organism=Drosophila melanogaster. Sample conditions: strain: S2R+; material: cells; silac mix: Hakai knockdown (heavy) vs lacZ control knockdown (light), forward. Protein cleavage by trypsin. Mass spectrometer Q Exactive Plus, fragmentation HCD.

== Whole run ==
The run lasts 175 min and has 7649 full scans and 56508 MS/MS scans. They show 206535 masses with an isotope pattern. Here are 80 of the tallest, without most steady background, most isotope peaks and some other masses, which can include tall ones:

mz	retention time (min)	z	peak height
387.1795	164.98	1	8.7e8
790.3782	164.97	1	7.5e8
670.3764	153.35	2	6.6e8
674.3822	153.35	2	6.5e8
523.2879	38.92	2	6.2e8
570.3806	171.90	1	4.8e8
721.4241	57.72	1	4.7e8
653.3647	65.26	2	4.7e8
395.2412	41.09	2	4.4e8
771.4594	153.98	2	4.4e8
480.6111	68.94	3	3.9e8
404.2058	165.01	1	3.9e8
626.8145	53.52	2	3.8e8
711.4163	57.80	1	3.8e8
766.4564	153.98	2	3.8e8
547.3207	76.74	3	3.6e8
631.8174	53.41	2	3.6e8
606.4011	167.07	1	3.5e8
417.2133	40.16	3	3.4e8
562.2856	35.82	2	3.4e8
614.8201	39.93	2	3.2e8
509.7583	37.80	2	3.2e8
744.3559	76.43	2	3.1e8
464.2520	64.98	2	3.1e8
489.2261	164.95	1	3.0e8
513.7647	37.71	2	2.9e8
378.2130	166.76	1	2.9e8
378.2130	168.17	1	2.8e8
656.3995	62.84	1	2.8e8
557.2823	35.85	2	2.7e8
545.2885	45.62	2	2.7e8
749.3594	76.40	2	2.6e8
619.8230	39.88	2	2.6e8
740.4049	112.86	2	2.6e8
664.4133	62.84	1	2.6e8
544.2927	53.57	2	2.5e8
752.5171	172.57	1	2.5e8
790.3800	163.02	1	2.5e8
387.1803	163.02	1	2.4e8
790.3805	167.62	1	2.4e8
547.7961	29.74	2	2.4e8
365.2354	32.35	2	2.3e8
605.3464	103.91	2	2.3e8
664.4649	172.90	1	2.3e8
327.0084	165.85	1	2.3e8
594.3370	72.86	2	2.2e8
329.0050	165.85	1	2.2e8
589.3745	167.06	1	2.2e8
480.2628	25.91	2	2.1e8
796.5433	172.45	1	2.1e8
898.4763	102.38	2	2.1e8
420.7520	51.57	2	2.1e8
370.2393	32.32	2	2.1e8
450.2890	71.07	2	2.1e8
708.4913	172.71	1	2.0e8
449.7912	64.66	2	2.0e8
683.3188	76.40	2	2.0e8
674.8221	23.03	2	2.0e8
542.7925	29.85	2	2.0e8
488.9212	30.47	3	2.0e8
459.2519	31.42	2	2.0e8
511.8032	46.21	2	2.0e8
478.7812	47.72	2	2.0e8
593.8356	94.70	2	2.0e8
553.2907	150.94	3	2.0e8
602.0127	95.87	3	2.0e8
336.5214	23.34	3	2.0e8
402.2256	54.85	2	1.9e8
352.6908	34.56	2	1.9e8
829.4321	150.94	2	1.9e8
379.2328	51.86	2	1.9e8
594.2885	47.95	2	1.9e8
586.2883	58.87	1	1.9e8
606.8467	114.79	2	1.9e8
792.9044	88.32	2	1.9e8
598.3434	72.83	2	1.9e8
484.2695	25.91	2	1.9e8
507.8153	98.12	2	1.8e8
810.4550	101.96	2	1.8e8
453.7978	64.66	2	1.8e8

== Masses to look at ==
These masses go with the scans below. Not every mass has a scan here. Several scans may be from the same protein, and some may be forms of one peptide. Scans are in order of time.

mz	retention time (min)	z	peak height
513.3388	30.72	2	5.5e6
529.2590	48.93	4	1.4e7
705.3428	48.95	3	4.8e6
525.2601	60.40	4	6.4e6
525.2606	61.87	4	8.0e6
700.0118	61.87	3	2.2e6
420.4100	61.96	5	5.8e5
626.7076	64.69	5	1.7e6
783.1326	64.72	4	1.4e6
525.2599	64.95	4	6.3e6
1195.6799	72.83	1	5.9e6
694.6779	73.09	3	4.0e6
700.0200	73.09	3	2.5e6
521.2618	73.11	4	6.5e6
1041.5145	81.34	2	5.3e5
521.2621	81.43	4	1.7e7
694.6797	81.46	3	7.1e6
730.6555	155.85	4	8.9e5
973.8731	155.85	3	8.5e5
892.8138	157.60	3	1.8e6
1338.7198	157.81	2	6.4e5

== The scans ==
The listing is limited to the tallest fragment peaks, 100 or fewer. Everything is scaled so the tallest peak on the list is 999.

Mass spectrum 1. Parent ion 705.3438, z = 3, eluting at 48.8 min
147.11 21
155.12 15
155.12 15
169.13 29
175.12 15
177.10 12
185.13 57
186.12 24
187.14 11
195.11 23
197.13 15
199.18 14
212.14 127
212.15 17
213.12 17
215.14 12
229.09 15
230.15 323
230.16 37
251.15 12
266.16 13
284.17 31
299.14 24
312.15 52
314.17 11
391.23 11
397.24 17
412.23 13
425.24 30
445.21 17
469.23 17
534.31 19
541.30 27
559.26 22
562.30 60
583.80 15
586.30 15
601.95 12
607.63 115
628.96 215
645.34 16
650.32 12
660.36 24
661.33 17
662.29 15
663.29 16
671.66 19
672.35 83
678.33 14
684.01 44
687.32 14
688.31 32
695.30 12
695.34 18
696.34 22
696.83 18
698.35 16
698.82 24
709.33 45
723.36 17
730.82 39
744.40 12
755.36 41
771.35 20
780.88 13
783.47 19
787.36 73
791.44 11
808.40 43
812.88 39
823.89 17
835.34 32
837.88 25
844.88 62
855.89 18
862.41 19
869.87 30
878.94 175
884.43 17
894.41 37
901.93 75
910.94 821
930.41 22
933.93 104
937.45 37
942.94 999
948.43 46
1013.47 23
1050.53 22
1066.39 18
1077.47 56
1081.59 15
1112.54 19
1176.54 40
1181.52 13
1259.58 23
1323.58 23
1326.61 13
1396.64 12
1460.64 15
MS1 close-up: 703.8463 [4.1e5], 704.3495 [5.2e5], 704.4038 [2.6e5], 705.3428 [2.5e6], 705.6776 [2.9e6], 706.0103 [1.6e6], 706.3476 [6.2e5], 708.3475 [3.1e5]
First choice: TKPVDLHM(ox)VELMEM(diox)QHK
Reliability: 50%
Other contenders: TKPVDLHM(ox)VELM(diox)EMQHK, 40%
Positional isomers that this scan does not fully resolve.
Source protein: Chaperonin containing TCP1 subunit 6 (CCT6, Q9VXQ5)
Marked peaks (first sequence): 147.11: y(1) | 284.17: y(2) | 412.23: y(3) | 835.34: y(6) | 948.43: y(7) | 1077.47: y(8) | 1176.54: y(9) | 1323.58: y(10) | 662.29: y(10)(2+) | 1460.64: y(11) | 730.82: y(11)(2+) | 787.36: y(12)(2+) | 844.88: y(13)(2+) | 894.41: y(14)(2+) | 942.94: y(15)(2+) | 628.96: y(15)(3+) | 671.66: y(16)(3+) | 230.15: b(2) | 541.30: b(5) | 791.44: b(7) | 583.80: b(10)(2+) | 930.41: y(7)-18 | 1259.58: y(10)-64 | 1396.64: y(11)-64 | 698.82: y(11)-64(2+) | 755.36: y(12)-64(2+) | 812.88: y(13)-64(2+) | 862.41: y(14)-64(2+) | 910.94: y(15)-64(2+) | 933.93: y(15)-18(2+) | 212.14: b(2)-18 | 213.12: b(2)-17 | 684.01: parent-64(3+) | 251.15: internal-LH | 425.24: internal-PVDL | 562.30: internal-PVDLH | 709.33: internal-PVDLHM(ox)

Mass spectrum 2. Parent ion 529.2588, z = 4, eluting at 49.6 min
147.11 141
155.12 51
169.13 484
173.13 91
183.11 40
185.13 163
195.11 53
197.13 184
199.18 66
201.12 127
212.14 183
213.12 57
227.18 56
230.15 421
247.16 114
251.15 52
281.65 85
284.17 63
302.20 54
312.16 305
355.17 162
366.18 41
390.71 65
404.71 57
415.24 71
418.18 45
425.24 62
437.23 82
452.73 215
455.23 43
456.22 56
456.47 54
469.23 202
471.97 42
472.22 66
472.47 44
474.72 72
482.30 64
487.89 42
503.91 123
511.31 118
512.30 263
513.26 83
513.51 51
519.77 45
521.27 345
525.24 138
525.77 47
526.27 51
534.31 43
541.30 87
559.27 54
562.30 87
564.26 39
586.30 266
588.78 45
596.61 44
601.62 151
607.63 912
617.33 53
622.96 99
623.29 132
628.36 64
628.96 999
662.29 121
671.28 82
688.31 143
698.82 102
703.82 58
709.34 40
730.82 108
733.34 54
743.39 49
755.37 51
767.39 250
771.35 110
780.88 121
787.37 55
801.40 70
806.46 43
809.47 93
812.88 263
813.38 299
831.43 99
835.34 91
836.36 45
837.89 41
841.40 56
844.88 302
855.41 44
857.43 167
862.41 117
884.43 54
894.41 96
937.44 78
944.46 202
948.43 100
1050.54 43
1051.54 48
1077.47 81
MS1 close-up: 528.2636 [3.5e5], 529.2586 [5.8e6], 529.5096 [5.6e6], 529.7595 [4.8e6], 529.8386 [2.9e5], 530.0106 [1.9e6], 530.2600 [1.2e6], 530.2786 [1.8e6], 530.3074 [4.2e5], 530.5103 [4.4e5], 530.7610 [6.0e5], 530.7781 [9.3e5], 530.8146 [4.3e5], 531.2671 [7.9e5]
First choice: TKPVDLHM(ox)VELMEM(diox)QHK
Reliability: 60%
Other contenders: TKPVDLHM(ox)VELM(diox)EMQHK, 25%
Positional isomers that this scan does not fully resolve.
Source protein: Chaperonin containing TCP1 subunit 6 (CCT6, Q9VXQ5)
Marked peaks (first sequence): 147.11: y(1) | 284.17: y(2) | 835.34: y(6) | 418.18: y(6)(2+) | 948.43: y(7) | 474.72: y(7)(2+) | 1077.47: y(8) | 588.78: y(9)(2+) | 662.29: y(10)(2+) | 730.82: y(11)(2+) | 787.37: y(12)(2+) | 525.24: y(12)(3+) | 844.88: y(13)(2+) | 894.41: y(14)(2+) | 596.61: y(14)(3+) | 628.96: y(15)(3+) | 471.97: y(15)(4+) | 230.15: b(2) | 541.30: b(5) | 698.82: y(11)-64(2+) | 755.37: y(12)-64(2+) | 812.88: y(13)-64(2+) | 836.36: y(13)-17(2+) | 862.41: y(14)-64(2+) | 212.14: b(2)-18 | 213.12: b(2)-17 | 513.26: parent-64(4+) | 312.16: internal-PVD | 366.18: internal-DLH | 425.24: internal-PVDL | 562.30: internal-PVDLH | 709.34: internal-PVDLHM(ox) | 472.22: y(15)(4+)+i | 472.47: y(15)(4+)+2i | 513.51: parent-64(4+)+i | 813.38: y(13)-64(2+)+i

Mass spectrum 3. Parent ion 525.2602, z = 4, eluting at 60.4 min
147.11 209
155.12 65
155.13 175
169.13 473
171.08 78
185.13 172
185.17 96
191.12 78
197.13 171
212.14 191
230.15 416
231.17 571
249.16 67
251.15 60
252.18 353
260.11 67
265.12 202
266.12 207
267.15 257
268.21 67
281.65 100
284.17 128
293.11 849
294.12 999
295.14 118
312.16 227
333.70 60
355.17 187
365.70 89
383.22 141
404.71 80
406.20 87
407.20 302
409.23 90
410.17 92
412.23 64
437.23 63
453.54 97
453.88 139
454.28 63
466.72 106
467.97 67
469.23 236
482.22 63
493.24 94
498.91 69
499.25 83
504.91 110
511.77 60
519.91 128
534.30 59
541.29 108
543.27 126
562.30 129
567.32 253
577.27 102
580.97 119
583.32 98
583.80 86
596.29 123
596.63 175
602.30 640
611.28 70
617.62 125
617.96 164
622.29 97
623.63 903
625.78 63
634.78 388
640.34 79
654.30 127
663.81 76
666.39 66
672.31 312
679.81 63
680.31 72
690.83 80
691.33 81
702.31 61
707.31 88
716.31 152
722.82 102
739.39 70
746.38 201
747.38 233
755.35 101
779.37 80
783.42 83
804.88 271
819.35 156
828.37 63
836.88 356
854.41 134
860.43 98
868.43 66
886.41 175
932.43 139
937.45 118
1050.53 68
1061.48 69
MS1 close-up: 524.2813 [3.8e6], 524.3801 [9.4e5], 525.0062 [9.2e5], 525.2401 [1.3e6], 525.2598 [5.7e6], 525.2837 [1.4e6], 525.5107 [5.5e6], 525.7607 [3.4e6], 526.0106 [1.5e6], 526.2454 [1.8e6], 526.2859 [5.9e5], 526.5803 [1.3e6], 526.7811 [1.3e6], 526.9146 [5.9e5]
First choice: TKPVDLHM(ox)VELM(ox)EMQHK
Reliability: 99%
Source protein: Chaperonin containing TCP1 subunit 6 (CCT6, Q9VXQ5)
Marked peaks: 147.11: y(1) | 284.17: y(2) | 412.23: y(3) | 543.27: y(4) | 672.31: y(5) | 819.35: y(6) | 410.17: y(6)(2+) | 932.43: y(7) | 466.72: y(7)(2+) | 1061.48: y(8) | 654.30: y(10)(2+) | 722.82: y(11)(2+) | 482.22: y(11)(3+) | 779.37: y(12)(2+) | 519.91: y(12)(3+) | 836.88: y(13)(2+) | 886.41: y(14)(2+) | 623.63: y(15)(3+) | 467.97: y(15)(4+) | 230.15: b(2) | 541.29: b(5) | 583.80: b(10)(2+) | 640.34: b(11)(2+) | 267.15: y(2)-17 | 755.35: y(6)-64 | 868.43: y(7)-64 | 622.29: y(10)-64(2+) | 690.83: y(11)-64(2+) | 804.88: y(13)-64(2+) | 828.37: y(13)-17(2+) | 854.41: y(14)-64(2+) | 212.14: b(2)-18 | 312.16: internal-PVD | 562.30: internal-PVDLH | 691.33: y(11)-64(2+)+i

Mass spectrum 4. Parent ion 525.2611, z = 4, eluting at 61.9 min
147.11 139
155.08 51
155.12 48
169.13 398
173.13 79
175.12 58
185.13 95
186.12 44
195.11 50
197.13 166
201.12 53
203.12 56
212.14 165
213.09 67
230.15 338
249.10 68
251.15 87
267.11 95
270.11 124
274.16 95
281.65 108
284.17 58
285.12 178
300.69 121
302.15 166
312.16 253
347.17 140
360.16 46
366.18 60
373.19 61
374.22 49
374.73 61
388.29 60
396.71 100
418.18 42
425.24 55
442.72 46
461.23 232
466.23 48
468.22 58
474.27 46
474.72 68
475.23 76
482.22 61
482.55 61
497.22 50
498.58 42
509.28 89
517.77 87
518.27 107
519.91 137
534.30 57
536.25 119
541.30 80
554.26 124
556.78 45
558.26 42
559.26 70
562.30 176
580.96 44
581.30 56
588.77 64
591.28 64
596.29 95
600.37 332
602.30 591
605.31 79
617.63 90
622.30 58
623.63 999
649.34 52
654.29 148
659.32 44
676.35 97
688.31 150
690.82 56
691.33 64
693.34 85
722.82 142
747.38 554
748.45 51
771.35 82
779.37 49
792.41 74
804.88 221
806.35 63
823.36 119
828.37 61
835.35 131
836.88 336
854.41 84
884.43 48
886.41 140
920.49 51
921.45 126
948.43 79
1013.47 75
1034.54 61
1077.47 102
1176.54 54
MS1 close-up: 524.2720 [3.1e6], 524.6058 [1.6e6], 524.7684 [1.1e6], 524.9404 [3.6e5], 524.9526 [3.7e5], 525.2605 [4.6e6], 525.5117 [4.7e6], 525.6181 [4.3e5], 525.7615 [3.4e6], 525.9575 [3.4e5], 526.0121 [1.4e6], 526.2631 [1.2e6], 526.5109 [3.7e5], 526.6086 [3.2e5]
Same precursor as scan 3. A modification may sit on another residue here, which would move the fragments between the two sites. Recurring here: scan 3's y(10)(2+), y(11)(2+), y(11)(3+), y(12)(2+), y(12)(3+), y(13)(2+), y(14)(2+) and y(15)(3+).
First choice: TKPVDLHMVELM(ox)EM(ox)QHK
Reliability: 99%
Source protein: Chaperonin containing TCP1 subunit 6 (CCT6, Q9VXQ5)
Marked peaks: 147.11: y(1) | 284.17: y(2) | 559.26: y(4) | 688.31: y(5) | 835.35: y(6) | 418.18: y(6)(2+) | 948.43: y(7) | 474.72: y(7)(2+) | 1077.47: y(8) | 1176.54: y(9) | 588.77: y(9)(2+) | 654.29: y(10)(2+) | 722.82: y(11)(2+) | 482.22: y(11)(3+) | 779.37: y(12)(2+) | 519.91: y(12)(3+) | 836.88: y(13)(2+) | 558.26: y(13)(3+) | 886.41: y(14)(2+) | 591.28: y(14)(3+) | 623.63: y(15)(3+) | 230.15: b(2) | 541.30: b(5) | 771.35: y(6)-64 | 884.43: y(7)-64 | 442.72: y(7)-64(2+) | 1013.47: y(8)-64 | 556.78: y(9)-64(2+) | 622.30: y(10)-64(2+) | 690.82: y(11)-64(2+) | 804.88: y(13)-64(2+) | 828.37: y(13)-17(2+) | 854.41: y(14)-64(2+) | 212.14: b(2)-18 | 312.16: internal-PVD | 360.16: internal-MVE | 366.18: internal-DLH | 425.24: internal-PVDL | 497.22: internal-DLHM | 562.30: internal-PVDLH | 693.34: internal-PVDLHM | 482.55: y(11)(3+)+i | 691.33: y(11)-64(2+)+i
Probable co-eluting peptide: EHSISPGDFPDIKK/3 at m/z 523.94, with 267.11: b(2) | 388.29: y(3) | 554.26: b(5) | 600.37: y(5) | 823.36: b(8)

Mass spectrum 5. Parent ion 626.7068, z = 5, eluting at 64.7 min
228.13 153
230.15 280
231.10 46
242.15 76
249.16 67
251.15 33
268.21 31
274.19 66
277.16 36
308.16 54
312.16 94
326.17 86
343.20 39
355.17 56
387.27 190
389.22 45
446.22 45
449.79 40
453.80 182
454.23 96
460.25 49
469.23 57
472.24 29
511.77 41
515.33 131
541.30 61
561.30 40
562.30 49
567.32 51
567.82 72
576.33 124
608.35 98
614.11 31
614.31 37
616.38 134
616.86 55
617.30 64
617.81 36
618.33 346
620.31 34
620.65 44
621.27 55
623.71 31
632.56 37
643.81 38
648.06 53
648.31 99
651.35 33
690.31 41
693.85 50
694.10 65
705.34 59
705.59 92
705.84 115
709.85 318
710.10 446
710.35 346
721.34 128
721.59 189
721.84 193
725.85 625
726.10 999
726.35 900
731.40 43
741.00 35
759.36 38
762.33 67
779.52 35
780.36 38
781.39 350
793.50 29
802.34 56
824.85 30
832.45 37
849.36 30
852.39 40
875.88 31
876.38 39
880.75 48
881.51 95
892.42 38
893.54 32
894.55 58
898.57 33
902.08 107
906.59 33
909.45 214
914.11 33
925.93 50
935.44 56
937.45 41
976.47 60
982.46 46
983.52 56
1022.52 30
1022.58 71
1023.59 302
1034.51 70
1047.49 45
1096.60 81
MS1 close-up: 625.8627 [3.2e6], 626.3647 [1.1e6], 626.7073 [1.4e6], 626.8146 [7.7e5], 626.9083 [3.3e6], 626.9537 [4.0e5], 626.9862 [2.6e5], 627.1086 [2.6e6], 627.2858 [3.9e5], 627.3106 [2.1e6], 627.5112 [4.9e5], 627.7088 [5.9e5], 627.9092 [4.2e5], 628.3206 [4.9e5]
First choice: TKPVDLHM(ox)VELM(diox)EMQHKSDTDTQLVR
Reliability: 25%
Other contenders: TKPVDLHM(ox)VELMEM(diox)QHKSDTDTQLVR, 15%
Positional isomers that this scan does not fully resolve.
Source protein: Chaperonin containing TCP1 subunit 6 (CCT6, Q9VXQ5), if the peptide is right
Marked peaks (first sequence): 274.19: y(2) | 387.27: y(3) | 515.33: y(4) | 616.38: y(5) | 731.40: y(6) | 832.45: y(7) | 1034.51: y(9) | 925.93: y(15)(2+) | 982.46: y(16)(2+) | 780.36: y(19)(3+) | 902.08: y(22)(3+) | 230.15: b(2) | 541.30: b(5)

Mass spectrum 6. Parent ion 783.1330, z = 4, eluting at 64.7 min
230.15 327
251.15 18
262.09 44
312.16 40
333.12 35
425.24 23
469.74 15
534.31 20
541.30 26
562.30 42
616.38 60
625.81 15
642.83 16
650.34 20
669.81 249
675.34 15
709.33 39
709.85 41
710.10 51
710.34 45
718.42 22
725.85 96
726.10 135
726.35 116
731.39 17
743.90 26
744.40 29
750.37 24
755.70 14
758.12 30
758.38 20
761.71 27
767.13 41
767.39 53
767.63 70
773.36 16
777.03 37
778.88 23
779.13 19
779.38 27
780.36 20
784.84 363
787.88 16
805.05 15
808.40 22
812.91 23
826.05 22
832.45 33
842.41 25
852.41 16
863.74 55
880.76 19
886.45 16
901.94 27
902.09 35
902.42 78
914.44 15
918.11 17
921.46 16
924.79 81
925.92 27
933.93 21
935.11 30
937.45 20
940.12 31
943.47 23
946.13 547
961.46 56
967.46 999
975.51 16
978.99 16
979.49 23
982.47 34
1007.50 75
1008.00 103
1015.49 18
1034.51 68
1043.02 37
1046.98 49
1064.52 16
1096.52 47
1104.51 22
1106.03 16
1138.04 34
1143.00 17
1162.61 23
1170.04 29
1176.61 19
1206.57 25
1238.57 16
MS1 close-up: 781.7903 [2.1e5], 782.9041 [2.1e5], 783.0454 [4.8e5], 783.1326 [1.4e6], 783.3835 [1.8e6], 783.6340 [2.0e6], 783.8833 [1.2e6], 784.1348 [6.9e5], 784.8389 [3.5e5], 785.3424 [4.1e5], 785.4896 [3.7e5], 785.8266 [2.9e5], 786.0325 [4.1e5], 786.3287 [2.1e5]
First choice: TKPVDLHM(ox)VELMEM(diox)QHKSDTDTQLVR
Reliability: 45%
Other contenders: TKPVDLHM(ox)VELM(diox)EMQHKSDTDTQLVR, 45%
Positional isomers that this scan does not fully resolve.
Source protein: Chaperonin containing TCP1 subunit 6 (CCT6, Q9VXQ5)
Marked peaks (first sequence): 616.38: y(5) | 832.45: y(7) | 1034.51: y(9) | 1162.61: y(10) | 650.34: y(11)(2+) | 925.92: y(15)(2+) | 982.47: y(16)(2+) | 1046.98: y(17)(2+) | 1096.52: y(18)(2+) | 1170.04: y(19)(2+) | 780.36: y(19)(3+) | 1238.57: y(20)(2+) | 826.05: y(20)(3+) | 863.74: y(21)(3+) | 902.09: y(22)(3+) | 935.11: y(23)(3+) | 967.46: y(24)(3+) | 725.85: y(24)(4+) | 230.15: b(2) | 541.30: b(5) | 469.74: b(8)(2+) | 1138.04: y(19)-64(2+) | 1206.57: y(20)-64(2+) | 767.13: parent-64(4+) | 312.16: internal-PVD | 425.24: internal-PVDL | 562.30: internal-PVDLH | 709.33: internal-PVDLHM(ox) | 726.10: y(24)(4+)+i | 726.35: y(24)(4+)+2i | 767.39: parent-64(4+)+i | 767.63: parent-64(4+)+2i | 902.42: y(22)(3+)+i

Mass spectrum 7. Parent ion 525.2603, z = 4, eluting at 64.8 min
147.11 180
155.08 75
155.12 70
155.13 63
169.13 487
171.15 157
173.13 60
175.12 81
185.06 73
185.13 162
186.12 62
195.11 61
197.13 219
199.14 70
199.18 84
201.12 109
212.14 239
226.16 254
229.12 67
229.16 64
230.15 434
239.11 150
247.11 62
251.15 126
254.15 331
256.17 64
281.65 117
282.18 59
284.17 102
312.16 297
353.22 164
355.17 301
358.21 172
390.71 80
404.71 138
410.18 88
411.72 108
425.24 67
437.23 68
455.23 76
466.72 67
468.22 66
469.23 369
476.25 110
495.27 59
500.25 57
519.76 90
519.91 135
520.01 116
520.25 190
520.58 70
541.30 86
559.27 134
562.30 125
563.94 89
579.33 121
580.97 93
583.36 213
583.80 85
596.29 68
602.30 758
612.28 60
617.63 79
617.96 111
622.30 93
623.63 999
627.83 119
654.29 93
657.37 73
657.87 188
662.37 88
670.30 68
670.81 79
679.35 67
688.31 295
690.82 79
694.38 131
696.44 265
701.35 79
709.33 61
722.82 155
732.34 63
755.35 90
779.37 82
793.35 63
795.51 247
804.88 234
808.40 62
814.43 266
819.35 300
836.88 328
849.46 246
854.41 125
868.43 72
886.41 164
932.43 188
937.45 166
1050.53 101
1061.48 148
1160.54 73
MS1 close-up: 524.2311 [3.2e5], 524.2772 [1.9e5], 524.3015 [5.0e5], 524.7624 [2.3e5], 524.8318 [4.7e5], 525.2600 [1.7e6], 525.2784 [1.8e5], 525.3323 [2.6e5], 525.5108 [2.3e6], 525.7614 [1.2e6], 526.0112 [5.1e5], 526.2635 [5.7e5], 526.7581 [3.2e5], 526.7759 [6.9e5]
The same precursor as scan 3, but 4 min later. A modification may sit on another residue here, which would move the fragments between the two sites. Shared peaks include that scan's y(8), y(10)(2+), y(11)(2+), y(12)(2+), y(12)(3+), y(13)(2+), y(14)(2+) and y(15)(3+).
First choice: TKPVDLHM(ox)VELMEM(ox)QHK
Reliability: 99%
Source protein: Chaperonin containing TCP1 subunit 6 (CCT6, Q9VXQ5)
Marked peaks: 147.11: y(1) | 284.17: y(2) | 559.27: y(4) | 688.31: y(5) | 819.35: y(6) | 410.18: y(6)(2+) | 932.43: y(7) | 466.72: y(7)(2+) | 1061.48: y(8) | 1160.54: y(9) | 654.29: y(10)(2+) | 722.82: y(11)(2+) | 779.37: y(12)(2+) | 519.91: y(12)(3+) | 836.88: y(13)(2+) | 886.41: y(14)(2+) | 623.63: y(15)(3+) | 230.15: b(2) | 541.30: b(5) | 583.80: b(10)(2+) | 495.27: y(4)-64 | 670.30: y(5)-18 | 755.35: y(6)-64 | 868.43: y(7)-64 | 622.30: y(10)-64(2+) | 690.82: y(11)-64(2+) | 804.88: y(13)-64(2+) | 854.41: y(14)-64(2+) | 212.14: b(2)-18 | 312.16: internal-PVD | 425.24: internal-PVDL | 562.30: internal-PVDLH | 709.33: internal-PVDLHM(ox)

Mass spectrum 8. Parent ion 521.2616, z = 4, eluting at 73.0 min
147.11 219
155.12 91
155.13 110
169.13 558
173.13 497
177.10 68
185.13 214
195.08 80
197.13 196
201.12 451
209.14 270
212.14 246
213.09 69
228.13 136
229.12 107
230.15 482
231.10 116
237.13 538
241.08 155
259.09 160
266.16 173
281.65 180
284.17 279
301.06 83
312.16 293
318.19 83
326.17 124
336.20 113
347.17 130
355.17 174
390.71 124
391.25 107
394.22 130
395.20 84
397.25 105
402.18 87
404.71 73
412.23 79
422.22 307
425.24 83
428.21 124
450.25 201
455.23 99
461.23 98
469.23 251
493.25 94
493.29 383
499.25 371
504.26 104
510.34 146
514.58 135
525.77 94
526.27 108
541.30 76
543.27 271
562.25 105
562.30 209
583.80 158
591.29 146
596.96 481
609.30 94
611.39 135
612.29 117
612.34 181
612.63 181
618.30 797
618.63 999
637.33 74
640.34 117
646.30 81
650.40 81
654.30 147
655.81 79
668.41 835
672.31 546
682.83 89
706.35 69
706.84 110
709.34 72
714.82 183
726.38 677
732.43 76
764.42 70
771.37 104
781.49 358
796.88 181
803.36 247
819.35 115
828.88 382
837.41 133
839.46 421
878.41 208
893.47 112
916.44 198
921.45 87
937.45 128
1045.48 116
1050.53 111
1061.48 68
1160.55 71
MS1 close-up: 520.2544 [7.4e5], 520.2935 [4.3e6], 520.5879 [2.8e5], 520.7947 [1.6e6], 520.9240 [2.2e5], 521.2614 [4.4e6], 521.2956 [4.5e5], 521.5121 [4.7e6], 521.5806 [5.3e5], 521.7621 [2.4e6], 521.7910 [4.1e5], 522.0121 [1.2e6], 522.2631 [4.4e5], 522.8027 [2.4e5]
Compared with scan 3, this peptide measures about 15.99 Da lighter. Recurring here: scan 3's b(5), b(10)(2+), b(11)(2+), y(1), y(2), y(3), y(4) and y(5). Moved by the same mass, divided by the ion's charge: scan 3's y(6) to 803.36, y(6)(2+) to 402.18, y(7) to 916.44, y(8) to 1045.48, y(10)(2+) to 646.30.
First choice: TKPVDLHM(ox)VELMEMQHK
Reliability: 99%
Source protein: Chaperonin containing TCP1 subunit 6 (CCT6, Q9VXQ5)
Marked peaks: 147.11: y(1) | 284.17: y(2) | 412.23: y(3) | 543.27: y(4) | 672.31: y(5) | 803.36: y(6) | 402.18: y(6)(2+) | 916.44: y(7) | 1045.48: y(8) | 646.30: y(10)(2+) | 714.82: y(11)(2+) | 771.37: y(12)(2+) | 514.58: y(12)(3+) | 828.88: y(13)(2+) | 878.41: y(14)(2+) | 618.30: y(15)(3+) | 230.15: b(2) | 541.30: b(5) | 583.80: b(10)(2+) | 640.34: b(11)(2+) | 266.16: y(2)-18 | 394.22: y(3)-18 | 395.20: y(3)-17 | 654.30: y(5)-18 | 682.83: y(11)-64(2+) | 796.88: y(13)-64(2+) | 212.14: b(2)-18 | 921.45: b(8)-17 | 461.23: b(8)-17(2+) | 312.16: internal-PVD | 425.24: internal-PVDL | 562.30: internal-PVDLH | 618.63: y(15)(3+)+i

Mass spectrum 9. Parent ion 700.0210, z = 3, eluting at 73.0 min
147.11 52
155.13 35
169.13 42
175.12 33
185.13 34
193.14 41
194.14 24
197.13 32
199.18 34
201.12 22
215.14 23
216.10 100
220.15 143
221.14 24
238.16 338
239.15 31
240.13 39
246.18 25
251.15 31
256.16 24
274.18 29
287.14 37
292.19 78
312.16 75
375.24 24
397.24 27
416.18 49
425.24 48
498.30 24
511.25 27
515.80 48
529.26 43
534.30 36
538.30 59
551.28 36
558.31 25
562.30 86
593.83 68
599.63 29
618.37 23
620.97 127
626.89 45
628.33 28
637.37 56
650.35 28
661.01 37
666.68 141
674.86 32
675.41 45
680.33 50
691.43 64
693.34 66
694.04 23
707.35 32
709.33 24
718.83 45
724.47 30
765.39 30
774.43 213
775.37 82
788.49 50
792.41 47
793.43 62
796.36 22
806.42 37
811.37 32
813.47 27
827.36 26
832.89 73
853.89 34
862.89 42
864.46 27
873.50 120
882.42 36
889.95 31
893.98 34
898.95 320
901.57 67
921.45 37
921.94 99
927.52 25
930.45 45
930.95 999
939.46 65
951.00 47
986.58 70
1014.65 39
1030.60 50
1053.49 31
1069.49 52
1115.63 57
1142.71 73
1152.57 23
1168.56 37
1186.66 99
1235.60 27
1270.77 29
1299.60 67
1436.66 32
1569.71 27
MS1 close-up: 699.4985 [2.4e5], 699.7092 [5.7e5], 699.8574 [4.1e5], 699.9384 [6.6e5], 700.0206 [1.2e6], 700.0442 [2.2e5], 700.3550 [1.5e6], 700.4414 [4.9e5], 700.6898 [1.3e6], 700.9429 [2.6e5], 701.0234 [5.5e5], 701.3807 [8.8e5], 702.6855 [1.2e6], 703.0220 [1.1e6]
First choice: TK(+8)PVDLHMVELM(ox)EMQHK(+8)
Reliability: 50%
Other contenders: TK(+8)PVDLHM(ox)VELMEMQHK(+8), 45%
Positional isomers that this scan does not fully resolve.
Source protein: Chaperonin containing TCP1 subunit 6 (CCT6, Q9VXQ5)
Marked peaks (first sequence): 155.13: y(1) | 292.19: y(2) | 551.28: y(4) | 680.33: y(5) | 827.36: y(6) | 1069.49: y(8) | 1168.56: y(9) | 1299.60: y(10) | 1436.66: y(11) | 718.83: y(11)(2+) | 775.37: y(12)(2+) | 832.89: y(13)(2+) | 882.42: y(14)(2+) | 930.95: y(15)(2+) | 620.97: y(15)(3+) | 238.16: b(2) | 274.18: y(2)-18 | 1235.60: y(10)-64 | 898.95: y(15)-64(2+) | 921.94: y(15)-18(2+) | 220.15: b(2)-18 | 221.14: b(2)-17 | 765.39: b(13)-18(2+) | 312.16: internal-PVD | 425.24: internal-PVDL | 562.30: internal-PVDLH | 693.34: internal-PVDLHM

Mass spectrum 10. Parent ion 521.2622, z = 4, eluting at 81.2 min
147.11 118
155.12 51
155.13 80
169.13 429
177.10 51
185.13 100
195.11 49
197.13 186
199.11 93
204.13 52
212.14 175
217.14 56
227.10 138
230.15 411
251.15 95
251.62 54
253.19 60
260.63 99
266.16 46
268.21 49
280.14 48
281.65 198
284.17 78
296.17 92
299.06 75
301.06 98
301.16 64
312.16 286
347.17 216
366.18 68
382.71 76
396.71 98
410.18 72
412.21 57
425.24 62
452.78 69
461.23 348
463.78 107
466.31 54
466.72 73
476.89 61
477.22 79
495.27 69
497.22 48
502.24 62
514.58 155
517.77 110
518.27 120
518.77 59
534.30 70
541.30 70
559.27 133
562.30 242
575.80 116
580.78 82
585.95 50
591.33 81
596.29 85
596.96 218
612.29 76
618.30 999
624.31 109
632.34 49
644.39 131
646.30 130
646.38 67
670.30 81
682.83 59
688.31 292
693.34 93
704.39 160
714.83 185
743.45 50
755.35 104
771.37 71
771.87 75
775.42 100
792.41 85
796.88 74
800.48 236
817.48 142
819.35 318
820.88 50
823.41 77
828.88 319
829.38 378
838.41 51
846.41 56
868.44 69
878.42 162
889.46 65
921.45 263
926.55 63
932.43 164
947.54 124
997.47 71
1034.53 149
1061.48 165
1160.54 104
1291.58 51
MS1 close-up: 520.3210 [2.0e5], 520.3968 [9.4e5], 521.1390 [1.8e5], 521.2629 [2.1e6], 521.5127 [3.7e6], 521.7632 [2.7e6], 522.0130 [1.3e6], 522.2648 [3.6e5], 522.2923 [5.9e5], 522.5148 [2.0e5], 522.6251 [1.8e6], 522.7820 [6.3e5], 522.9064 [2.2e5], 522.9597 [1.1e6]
The same precursor as scan 8, but 8 min later. A modification may sit on another residue here, which would move the fragments between the two sites. Shared peaks include that scan's y(2), y(10)(2+), y(11)(2+), y(12)(2+), y(12)(3+), y(13)(2+), y(14)(2+) and y(15)(3+).
First choice: TKPVDLHMVELMEM(ox)QHK
Reliability: 99%
Source protein: Chaperonin containing TCP1 subunit 6 (CCT6, Q9VXQ5)
Marked peaks: 147.11: y(1) | 284.17: y(2) | 559.27: y(4) | 280.14: y(4)(2+) | 688.31: y(5) | 819.35: y(6) | 410.18: y(6)(2+) | 932.43: y(7) | 466.72: y(7)(2+) | 1061.48: y(8) | 1160.54: y(9) | 580.78: y(9)(2+) | 1291.58: y(10) | 646.30: y(10)(2+) | 714.83: y(11)(2+) | 476.89: y(11)(3+) | 771.37: y(12)(2+) | 514.58: y(12)(3+) | 828.88: y(13)(2+) | 878.42: y(14)(2+) | 585.95: y(14)(3+) | 618.30: y(15)(3+) | 230.15: b(2) | 541.30: b(5) | 575.80: b(10)(2+) | 632.34: b(11)(2+) | 266.16: y(2)-18 | 495.27: y(4)-64 | 624.31: y(5)-64 | 670.30: y(5)-18 | 755.35: y(6)-64 | 868.44: y(7)-64 | 997.47: y(8)-64 | 682.83: y(11)-64(2+) | 796.88: y(13)-64(2+) | 846.41: y(14)-64(2+) | 212.14: b(2)-18 | 312.16: internal-PVD | 366.18: internal-DLH | 425.24: internal-PVDL | 497.22: internal-DLHM | 562.30: internal-PVDLH | 693.34: internal-PVDLHM | 477.22: y(11)(3+)+i | 771.87: y(12)(2+)+i | 829.38: y(13)(2+)+i

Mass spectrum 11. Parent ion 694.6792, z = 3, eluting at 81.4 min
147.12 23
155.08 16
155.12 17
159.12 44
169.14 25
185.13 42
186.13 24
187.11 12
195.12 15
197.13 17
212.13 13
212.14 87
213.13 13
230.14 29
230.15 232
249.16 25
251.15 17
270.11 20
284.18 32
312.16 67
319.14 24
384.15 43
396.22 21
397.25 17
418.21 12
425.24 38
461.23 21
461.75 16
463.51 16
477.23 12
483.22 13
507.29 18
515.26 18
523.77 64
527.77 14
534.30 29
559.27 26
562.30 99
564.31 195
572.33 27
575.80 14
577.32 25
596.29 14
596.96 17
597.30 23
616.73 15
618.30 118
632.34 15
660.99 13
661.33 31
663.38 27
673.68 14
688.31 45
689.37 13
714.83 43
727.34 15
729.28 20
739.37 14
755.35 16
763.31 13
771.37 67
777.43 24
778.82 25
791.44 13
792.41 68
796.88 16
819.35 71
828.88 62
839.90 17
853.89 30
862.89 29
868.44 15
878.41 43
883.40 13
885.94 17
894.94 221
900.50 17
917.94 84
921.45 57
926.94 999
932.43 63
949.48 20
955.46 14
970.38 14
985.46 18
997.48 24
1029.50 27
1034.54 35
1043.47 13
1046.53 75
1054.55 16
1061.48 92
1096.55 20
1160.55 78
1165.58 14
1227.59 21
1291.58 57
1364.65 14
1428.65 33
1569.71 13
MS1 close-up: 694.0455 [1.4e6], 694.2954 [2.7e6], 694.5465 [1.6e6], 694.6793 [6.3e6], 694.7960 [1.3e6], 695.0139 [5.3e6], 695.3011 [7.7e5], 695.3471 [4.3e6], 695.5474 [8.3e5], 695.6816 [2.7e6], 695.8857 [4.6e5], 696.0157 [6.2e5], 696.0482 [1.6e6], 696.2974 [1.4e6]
Same neutral mass as scan 8, at another charge, but 8 min later. A modification may sit on another residue here, which would move the fragments between the two sites. The peaks in common include scan 8's b(2), y(1), y(2), y(11)(2+), y(12)(2+), y(13)(2+), y(14)(2+) and y(15)(3+).
First choice: TKPVDLHMVELMEM(ox)QHK
Reliability: 99%
Source protein: Chaperonin containing TCP1 subunit 6 (CCT6, Q9VXQ5)
Marked peaks: 147.12: y(1) | 284.18: y(2) | 559.27: y(4) | 688.31: y(5) | 819.35: y(6) | 932.43: y(7) | 1061.48: y(8) | 1160.55: y(9) | 1291.58: y(10) | 1428.65: y(11) | 714.83: y(11)(2+) | 771.37: y(12)(2+) | 828.88: y(13)(2+) | 878.41: y(14)(2+) | 926.94: y(15)(2+) | 618.30: y(15)(3+) | 660.99: y(16)(3+) | 230.15: b(2) | 791.44: b(7) | 396.22: b(7)(2+) | 461.75: b(8)(2+) | 575.80: b(10)(2+) | 632.34: b(11)(2+) | 755.35: y(6)-64 | 868.44: y(7)-64 | 997.48: y(8)-64 | 1043.47: y(8)-18 | 1096.55: y(9)-64 | 1227.59: y(10)-64 | 1364.65: y(11)-64 | 739.37: y(12)-64(2+) | 796.88: y(13)-64(2+) | 894.94: y(15)-64(2+) | 917.94: y(15)-18(2+) | 212.14: b(2)-18 | 213.13: b(2)-17 | 312.16: internal-PVD | 425.24: internal-PVDL | 562.30: internal-PVDLH

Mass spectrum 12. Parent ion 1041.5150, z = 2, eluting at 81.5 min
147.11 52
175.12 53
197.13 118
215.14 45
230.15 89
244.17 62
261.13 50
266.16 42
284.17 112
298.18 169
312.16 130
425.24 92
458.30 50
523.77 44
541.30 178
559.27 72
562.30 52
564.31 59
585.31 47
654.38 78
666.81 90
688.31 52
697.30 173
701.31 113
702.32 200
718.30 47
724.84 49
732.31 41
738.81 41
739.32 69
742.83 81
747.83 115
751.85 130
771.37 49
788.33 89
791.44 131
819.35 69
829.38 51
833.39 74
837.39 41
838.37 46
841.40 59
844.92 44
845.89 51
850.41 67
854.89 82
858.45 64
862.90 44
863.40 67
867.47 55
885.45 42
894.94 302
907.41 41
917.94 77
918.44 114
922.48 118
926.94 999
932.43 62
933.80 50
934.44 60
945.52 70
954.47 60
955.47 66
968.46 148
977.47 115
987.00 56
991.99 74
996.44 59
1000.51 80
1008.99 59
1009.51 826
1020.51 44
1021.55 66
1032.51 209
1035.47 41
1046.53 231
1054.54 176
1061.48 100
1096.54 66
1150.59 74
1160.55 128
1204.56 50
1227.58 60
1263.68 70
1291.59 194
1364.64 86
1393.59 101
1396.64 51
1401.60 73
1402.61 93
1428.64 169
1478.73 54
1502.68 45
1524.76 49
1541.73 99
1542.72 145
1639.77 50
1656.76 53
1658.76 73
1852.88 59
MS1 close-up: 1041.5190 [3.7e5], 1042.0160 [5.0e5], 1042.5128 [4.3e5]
The same neutral mass as scan 11, in a different charge state and at about the same time. Shared peaks include that scan's y(6), y(7), y(8), y(9), y(10), y(11), y(12)(2+) and y(15)(2+).
First choice: TKPVDLHMVELMEM(ox)QHK
Reliability: 98%
Source protein: Chaperonin containing TCP1 subunit 6 (CCT6, Q9VXQ5)
Marked peaks: 147.11: y(1) | 284.17: y(2) | 559.27: y(4) | 688.31: y(5) | 819.35: y(6) | 932.43: y(7) | 1061.48: y(8) | 1160.55: y(9) | 1291.59: y(10) | 1428.64: y(11) | 1541.73: y(12) | 771.37: y(12)(2+) | 1656.76: y(13) | 1852.88: y(15) | 926.94: y(15)(2+) | 230.15: b(2) | 541.30: b(5) | 654.38: b(6) | 791.44: b(7) | 922.48: b(8) | 1021.55: b(9) | 1150.59: b(10) | 1263.68: b(11) | 968.46: b(16)(2+) | 266.16: y(2)-18 | 1096.54: y(9)-64 | 1227.58: y(10)-64 | 894.94: y(15)-64(2+) | 917.94: y(15)-18(2+) | 918.44: y(15)-17(2+) | 1009.51: parent-64(2+) | 1032.51: parent-18(2+) | 312.16: internal-PVD | 425.24: internal-PVDL | 562.30: internal-PVDLH | 1542.72: y(12)+i

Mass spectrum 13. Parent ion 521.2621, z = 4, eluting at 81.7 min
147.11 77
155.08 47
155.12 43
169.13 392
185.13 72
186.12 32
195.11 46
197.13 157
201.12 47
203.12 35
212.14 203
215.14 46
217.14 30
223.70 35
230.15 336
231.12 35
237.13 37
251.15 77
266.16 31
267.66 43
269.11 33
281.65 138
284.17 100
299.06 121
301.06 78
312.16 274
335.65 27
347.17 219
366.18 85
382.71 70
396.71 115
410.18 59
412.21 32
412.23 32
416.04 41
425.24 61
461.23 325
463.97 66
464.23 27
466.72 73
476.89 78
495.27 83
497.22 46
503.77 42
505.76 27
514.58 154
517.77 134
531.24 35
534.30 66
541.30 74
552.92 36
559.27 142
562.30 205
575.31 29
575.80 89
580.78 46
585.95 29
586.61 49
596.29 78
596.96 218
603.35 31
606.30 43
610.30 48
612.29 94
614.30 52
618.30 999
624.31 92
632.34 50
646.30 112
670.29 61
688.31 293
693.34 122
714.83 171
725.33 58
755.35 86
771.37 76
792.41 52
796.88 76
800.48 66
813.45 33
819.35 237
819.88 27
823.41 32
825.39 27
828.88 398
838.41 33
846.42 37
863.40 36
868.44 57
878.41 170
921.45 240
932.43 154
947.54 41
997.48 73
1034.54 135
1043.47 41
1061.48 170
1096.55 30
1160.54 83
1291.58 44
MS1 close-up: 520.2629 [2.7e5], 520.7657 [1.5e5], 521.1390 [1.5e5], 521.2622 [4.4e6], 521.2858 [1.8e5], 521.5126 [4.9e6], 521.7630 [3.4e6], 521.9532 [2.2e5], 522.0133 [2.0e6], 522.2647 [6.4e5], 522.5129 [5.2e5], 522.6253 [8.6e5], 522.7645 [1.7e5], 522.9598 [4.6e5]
Same precursor as scan 10 and at about the same time. Recurring here: that scan's y(11)(2+), y(11)(3+), y(12)(2+), y(12)(3+), y(13)(2+), y(14)(2+), y(14)(3+) and y(15)(3+).
First choice: TKPVDLHMVELMEM(ox)QHK
Reliability: 99%
Source protein: Chaperonin containing TCP1 subunit 6 (CCT6, Q9VXQ5)
Marked peaks: 147.11: y(1) | 284.17: y(2) | 412.23: y(3) | 559.27: y(4) | 688.31: y(5) | 819.35: y(6) | 410.18: y(6)(2+) | 932.43: y(7) | 466.72: y(7)(2+) | 1061.48: y(8) | 531.24: y(8)(2+) | 1160.54: y(9) | 580.78: y(9)(2+) | 1291.58: y(10) | 646.30: y(10)(2+) | 714.83: y(11)(2+) | 476.89: y(11)(3+) | 771.37: y(12)(2+) | 514.58: y(12)(3+) | 828.88: y(13)(2+) | 552.92: y(13)(3+) | 878.41: y(14)(2+) | 585.95: y(14)(3+) | 618.30: y(15)(3+) | 463.97: y(15)(4+) | 230.15: b(2) | 541.30: b(5) | 575.80: b(10)(2+) | 632.34: b(11)(2+) | 266.16: y(2)-18 | 495.27: y(4)-64 | 624.31: y(5)-64 | 670.29: y(5)-18 | 335.65: y(5)-18(2+) | 755.35: y(6)-64 | 868.44: y(7)-64 | 997.48: y(8)-64 | 1043.47: y(8)-18 | 1096.55: y(9)-64 | 614.30: y(10)-64(2+) | 796.88: y(13)-64(2+) | 819.88: y(13)-18(2+) | 846.42: y(14)-64(2+) | 212.14: b(2)-18 | 169.13: internal-PV-28 | 197.13: internal-PV | 203.12: internal-MV-28 | 231.12: internal-MV | 251.15: internal-LH | 269.11: internal-HM | 312.16: internal-PVD | 366.18: internal-DLH | 425.24: internal-PVDL | 497.22: internal-DLHM | 562.30: internal-PVDLH | 693.34: internal-PVDLHM | 464.23: y(15)(4+)+i

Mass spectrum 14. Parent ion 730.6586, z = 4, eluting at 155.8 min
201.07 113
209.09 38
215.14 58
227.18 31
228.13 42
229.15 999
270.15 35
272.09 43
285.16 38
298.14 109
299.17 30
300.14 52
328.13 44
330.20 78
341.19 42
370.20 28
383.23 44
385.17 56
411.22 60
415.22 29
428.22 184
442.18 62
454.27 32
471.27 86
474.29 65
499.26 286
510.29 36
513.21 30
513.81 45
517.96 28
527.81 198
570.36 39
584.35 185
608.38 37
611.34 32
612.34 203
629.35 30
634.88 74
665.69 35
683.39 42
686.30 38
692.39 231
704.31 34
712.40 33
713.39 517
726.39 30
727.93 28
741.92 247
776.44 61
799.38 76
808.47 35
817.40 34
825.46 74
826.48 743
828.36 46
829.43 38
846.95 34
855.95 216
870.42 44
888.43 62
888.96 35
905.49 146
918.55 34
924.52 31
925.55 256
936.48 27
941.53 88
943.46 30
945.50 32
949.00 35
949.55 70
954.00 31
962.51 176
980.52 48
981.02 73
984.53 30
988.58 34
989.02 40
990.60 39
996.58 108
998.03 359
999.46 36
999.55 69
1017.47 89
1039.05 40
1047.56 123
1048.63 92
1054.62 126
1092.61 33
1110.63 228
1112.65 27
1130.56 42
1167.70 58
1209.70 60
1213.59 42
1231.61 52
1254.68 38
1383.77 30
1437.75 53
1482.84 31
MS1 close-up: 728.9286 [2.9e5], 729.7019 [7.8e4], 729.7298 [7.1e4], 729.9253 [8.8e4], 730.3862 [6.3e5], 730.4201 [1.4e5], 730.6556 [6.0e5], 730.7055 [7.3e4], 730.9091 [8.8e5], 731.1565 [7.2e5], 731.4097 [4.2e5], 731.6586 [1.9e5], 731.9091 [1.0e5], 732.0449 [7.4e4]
First choice: TK(+8)VHPALADLLTDVC(nem)VNAVLTIASADK(+8)
Reliability: 90%
Source protein: Chaperonin containing TCP1 subunit 6 (CCT6, Q9VXQ5)
Marked peaks: 270.15: y(2) | 341.19: y(3) | 428.22: y(4) | 499.26: y(5) | 612.34: y(6) | 713.39: y(7) | 826.48: y(8) | 925.55: y(9) | 996.58: y(10) | 1110.63: y(11) | 1209.70: y(12) | 1437.75: y(13) | 474.29: b(4) | 941.53: b(9) | 471.27: b(9)(2+) | 1054.62: b(10) | 527.81: b(10)(2+) | 1167.70: b(11) | 584.35: b(11)(2+) | 634.88: b(12)(2+) | 1383.77: b(13) | 692.39: b(13)(2+) | 1482.84: b(14) | 741.92: b(14)(2+) | 855.95: b(15)(2+) | 905.49: b(16)(2+) | 962.51: b(17)(2+) | 998.03: b(18)(2+) | 665.69: b(18)(3+) | 1047.56: b(19)(2+) | 808.47: y(8)-18 | 454.27: y(9)-18(2+) | 1092.61: y(11)-18 | 683.39: b(13)-18(2+) | 846.95: b(15)-18(2+) | 954.00: b(17)-17(2+) | 989.02: b(18)-18(2+) | 1039.05: b(19)-17(2+) | 215.14: internal-LT | 227.18: internal-LL | 285.16: internal-VNA | 300.14: internal-VC(nem)-28 | 328.13: internal-VC(nem) | 442.18: internal-C(nem)VN | 513.21: internal-C(nem)VNA

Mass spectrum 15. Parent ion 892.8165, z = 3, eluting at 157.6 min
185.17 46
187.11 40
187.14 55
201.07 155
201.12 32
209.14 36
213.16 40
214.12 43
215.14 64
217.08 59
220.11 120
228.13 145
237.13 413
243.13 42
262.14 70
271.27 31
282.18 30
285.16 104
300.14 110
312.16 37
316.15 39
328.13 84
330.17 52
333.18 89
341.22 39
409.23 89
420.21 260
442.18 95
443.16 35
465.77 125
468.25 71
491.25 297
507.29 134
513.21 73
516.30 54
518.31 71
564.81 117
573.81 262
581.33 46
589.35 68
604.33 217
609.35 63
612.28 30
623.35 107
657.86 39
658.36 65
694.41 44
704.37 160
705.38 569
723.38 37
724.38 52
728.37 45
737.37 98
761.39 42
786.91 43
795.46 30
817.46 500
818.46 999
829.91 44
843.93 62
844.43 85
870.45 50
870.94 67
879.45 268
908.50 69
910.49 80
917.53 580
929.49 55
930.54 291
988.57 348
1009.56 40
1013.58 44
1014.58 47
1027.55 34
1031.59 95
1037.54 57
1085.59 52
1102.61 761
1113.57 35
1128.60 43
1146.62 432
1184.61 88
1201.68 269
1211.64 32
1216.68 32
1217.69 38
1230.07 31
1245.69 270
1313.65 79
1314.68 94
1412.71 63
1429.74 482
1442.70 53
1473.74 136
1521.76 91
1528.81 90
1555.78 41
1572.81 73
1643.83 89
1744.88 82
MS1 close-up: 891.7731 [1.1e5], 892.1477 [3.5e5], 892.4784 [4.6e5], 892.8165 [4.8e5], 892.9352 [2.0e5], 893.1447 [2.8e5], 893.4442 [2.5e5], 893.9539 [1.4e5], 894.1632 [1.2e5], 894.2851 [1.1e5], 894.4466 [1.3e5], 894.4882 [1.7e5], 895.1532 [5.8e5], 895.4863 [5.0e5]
First choice: VHPALADLLTDVC(nem)VNAVLTIASADK with an M+2 precursor
Reliability: 99%
Source protein: Chaperonin containing TCP1 subunit 6 (CCT6, Q9VXQ5)
Marked peaks: 262.14: y(2) | 333.18: y(3) | 420.21: y(4) | 491.25: y(5) | 604.33: y(6) | 705.38: y(7) | 818.46: y(8) | 917.53: y(9) | 988.57: y(10) | 1102.61: y(11) | 1201.68: y(12) | 1429.74: y(13) | 1528.81: y(14) | 1643.83: y(15) | 1744.88: y(16) | 929.49: y(17)(2+) | 237.13: b(2) | 518.31: b(5) | 589.35: b(6) | 704.37: b(7) | 817.46: b(8) | 409.23: b(8)(2+) | 930.54: b(9) | 465.77: b(9)(2+) | 1031.59: b(10) | 516.30: b(10)(2+) | 1146.62: b(11) | 573.81: b(11)(2+) | 1245.69: b(12) | 623.35: b(12)(2+) | 1473.74: b(13) | 737.37: b(13)(2+) | 1572.81: b(14) | 786.91: b(14)(2+) | 843.93: b(15)(2+) | 879.45: b(16)(2+) | 316.15: y(3)-17 | 1085.59: y(11)-17 | 1412.71: y(13)-17 | 1013.58: b(10)-18 | 507.29: b(10)-18(2+) | 1128.60: b(11)-18 | 564.81: b(11)-18(2+) | 728.37: b(13)-18(2+) | 870.45: b(16)-18(2+) | 870.94: b(16)-17(2+) | 209.14: a(2) | 1217.69: a(12) | 185.17: internal-VL-28 | 187.14: internal-LT-28 | 213.16: internal-VL | 214.12: internal-VN | 215.14: internal-LT | 217.08: internal-TD | 282.18: internal-PAL | 285.16: internal-VNA | 300.14: internal-VC(nem)-28 | 312.16: internal-LTD-18 | 328.13: internal-VC(nem) | 330.17: internal-LTD | 442.18: internal-C(nem)VN | 443.16: internal-DVC(nem) | 468.25: internal-PALAD | 513.21: internal-C(nem)VNA | 581.33: internal-PALADL | 844.43: b(15)(2+)+i | 1014.58: b(10)-18+i

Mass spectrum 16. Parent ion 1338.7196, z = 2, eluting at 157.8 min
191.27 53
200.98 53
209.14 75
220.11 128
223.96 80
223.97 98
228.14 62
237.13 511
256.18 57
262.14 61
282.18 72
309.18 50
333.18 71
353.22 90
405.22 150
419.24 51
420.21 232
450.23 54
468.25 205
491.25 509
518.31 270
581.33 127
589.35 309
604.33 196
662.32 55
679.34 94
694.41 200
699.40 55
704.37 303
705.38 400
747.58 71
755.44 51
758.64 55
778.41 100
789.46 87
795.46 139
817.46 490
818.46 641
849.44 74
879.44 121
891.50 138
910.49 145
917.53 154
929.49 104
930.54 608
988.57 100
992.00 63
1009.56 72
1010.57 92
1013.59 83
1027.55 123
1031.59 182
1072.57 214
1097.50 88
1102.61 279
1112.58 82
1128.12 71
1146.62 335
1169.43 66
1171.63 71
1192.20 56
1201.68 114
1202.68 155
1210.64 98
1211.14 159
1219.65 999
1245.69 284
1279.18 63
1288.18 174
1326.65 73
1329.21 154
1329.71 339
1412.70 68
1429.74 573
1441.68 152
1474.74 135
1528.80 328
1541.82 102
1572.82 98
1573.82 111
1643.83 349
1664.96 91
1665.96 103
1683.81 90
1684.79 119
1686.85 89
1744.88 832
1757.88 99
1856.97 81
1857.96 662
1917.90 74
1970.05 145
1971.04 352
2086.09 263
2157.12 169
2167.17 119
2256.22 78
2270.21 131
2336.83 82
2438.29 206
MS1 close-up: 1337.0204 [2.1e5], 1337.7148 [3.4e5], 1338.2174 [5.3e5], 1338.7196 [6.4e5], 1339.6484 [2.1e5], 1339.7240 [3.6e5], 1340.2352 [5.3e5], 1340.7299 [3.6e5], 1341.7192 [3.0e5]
First choice: VHPALADLLTDVC(nem)VNAVLTIASADK with an M+2 precursor
Reliability: 99%
Source protein: Chaperonin containing TCP1 subunit 6 (CCT6, Q9VXQ5)
Marked peaks: 262.14: y(2) | 333.18: y(3) | 420.21: y(4) | 491.25: y(5) | 604.33: y(6) | 705.38: y(7) | 818.46: y(8) | 917.53: y(9) | 988.57: y(10) | 1102.61: y(11) | 1201.68: y(12) | 1429.74: y(13) | 1528.80: y(14) | 1643.83: y(15) | 1744.88: y(16) | 1857.96: y(17) | 929.49: y(17)(2+) | 1971.04: y(18) | 2086.09: y(19) | 2157.12: y(20) | 2270.21: y(21) | 2438.29: y(23) | 1219.65: y(23)(2+) | 1288.18: y(24)(2+) | 237.13: b(2) | 405.22: b(4) | 518.31: b(5) | 589.35: b(6) | 704.37: b(7) | 817.46: b(8) | 930.54: b(9) | 1031.59: b(10) | 1146.62: b(11) | 1245.69: b(12) | 1572.82: b(14) | 1686.85: b(15) | 1757.88: b(16) | 879.44: b(16)(2+) | 1856.97: b(17) | 1970.05: b(18) | 1128.12: b(21)(2+) | 1171.63: b(22)(2+) | 1412.70: y(13)-17 | 1210.64: y(23)-18(2+) | 1211.14: y(23)-17(2+) | 1279.18: y(24)-18(2+) | 1013.59: b(10)-18 | 1027.55: b(19)-17(2+) | 2167.17: b(20)-17 | 209.14: a(2) | 789.46: a(8) | 1329.21: parent-17(2+) | 282.18: internal-PAL | 353.22: internal-PALA | 419.24: internal-HPAL | 468.25: internal-PALAD | 581.33: internal-PALADL | 1202.68: y(12)+i | 1329.71: parent-17(2+)+i | 1573.82: b(14)+i

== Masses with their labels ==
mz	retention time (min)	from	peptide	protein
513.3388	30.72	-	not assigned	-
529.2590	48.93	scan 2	TKPVDLHM(ox)VELMEM(diox)QHK (site uncertain)	CCT6
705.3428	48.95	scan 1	TKPVDLHM(ox)VELMEM(diox)QHK (site uncertain)	CCT6
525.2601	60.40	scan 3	TKPVDLHM(ox)VELM(ox)EMQHK	CCT6
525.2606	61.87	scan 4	TKPVDLHMVELM(ox)EM(ox)QHK	CCT6
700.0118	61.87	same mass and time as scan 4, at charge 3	TKPVDLHMVELM(ox)EM(ox)QHK	CCT6
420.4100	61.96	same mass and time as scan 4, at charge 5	TKPVDLHMVELM(ox)EM(ox)QHK	CCT6
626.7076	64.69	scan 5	TKPVDLHM(ox)VELM(diox)EMQHKSDTDTQLVR (only a guess)	CCT6, if the peptide is right
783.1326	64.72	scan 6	TKPVDLHM(ox)VELMEM(diox)QHKSDTDTQLVR (site uncertain)	CCT6
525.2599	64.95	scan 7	TKPVDLHM(ox)VELMEM(ox)QHK	CCT6
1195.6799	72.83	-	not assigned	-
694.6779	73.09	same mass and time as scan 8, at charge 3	TKPVDLHM(ox)VELMEMQHK	CCT6
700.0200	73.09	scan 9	TK(+8)PVDLHMVELM(ox)EMQHK(+8) (site uncertain)	CCT6
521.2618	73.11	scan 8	TKPVDLHM(ox)VELMEMQHK	CCT6
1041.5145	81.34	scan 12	TKPVDLHMVELMEM(ox)QHK	CCT6
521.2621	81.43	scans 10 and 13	TKPVDLHMVELMEM(ox)QHK	CCT6
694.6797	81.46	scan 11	TKPVDLHMVELMEM(ox)QHK	CCT6
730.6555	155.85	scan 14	TK(+8)VHPALADLLTDVC(nem)VNAVLTIASADK(+8)	CCT6
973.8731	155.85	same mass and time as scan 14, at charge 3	TK(+8)VHPALADLLTDVC(nem)VNAVLTIASADK(+8)	CCT6
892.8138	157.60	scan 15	VHPALADLLTDVC(nem)VNAVLTIASADK with an M+2 precursor	CCT6
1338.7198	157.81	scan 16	VHPALADLLTDVC(nem)VNAVLTIASADK with an M+2 precursor	CCT6

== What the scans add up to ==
- Scans 1, 2, 3, 4, 6, 7, 8, 9, 10, 11, 12, 13, 14, 15 and 16: 4 peptides of Chaperonin containing TCP1 subunit 6 (CCT6, Q9VXQ5). These scans cover residues 158-210 of its 533 residues. Scan 5 may belong here too.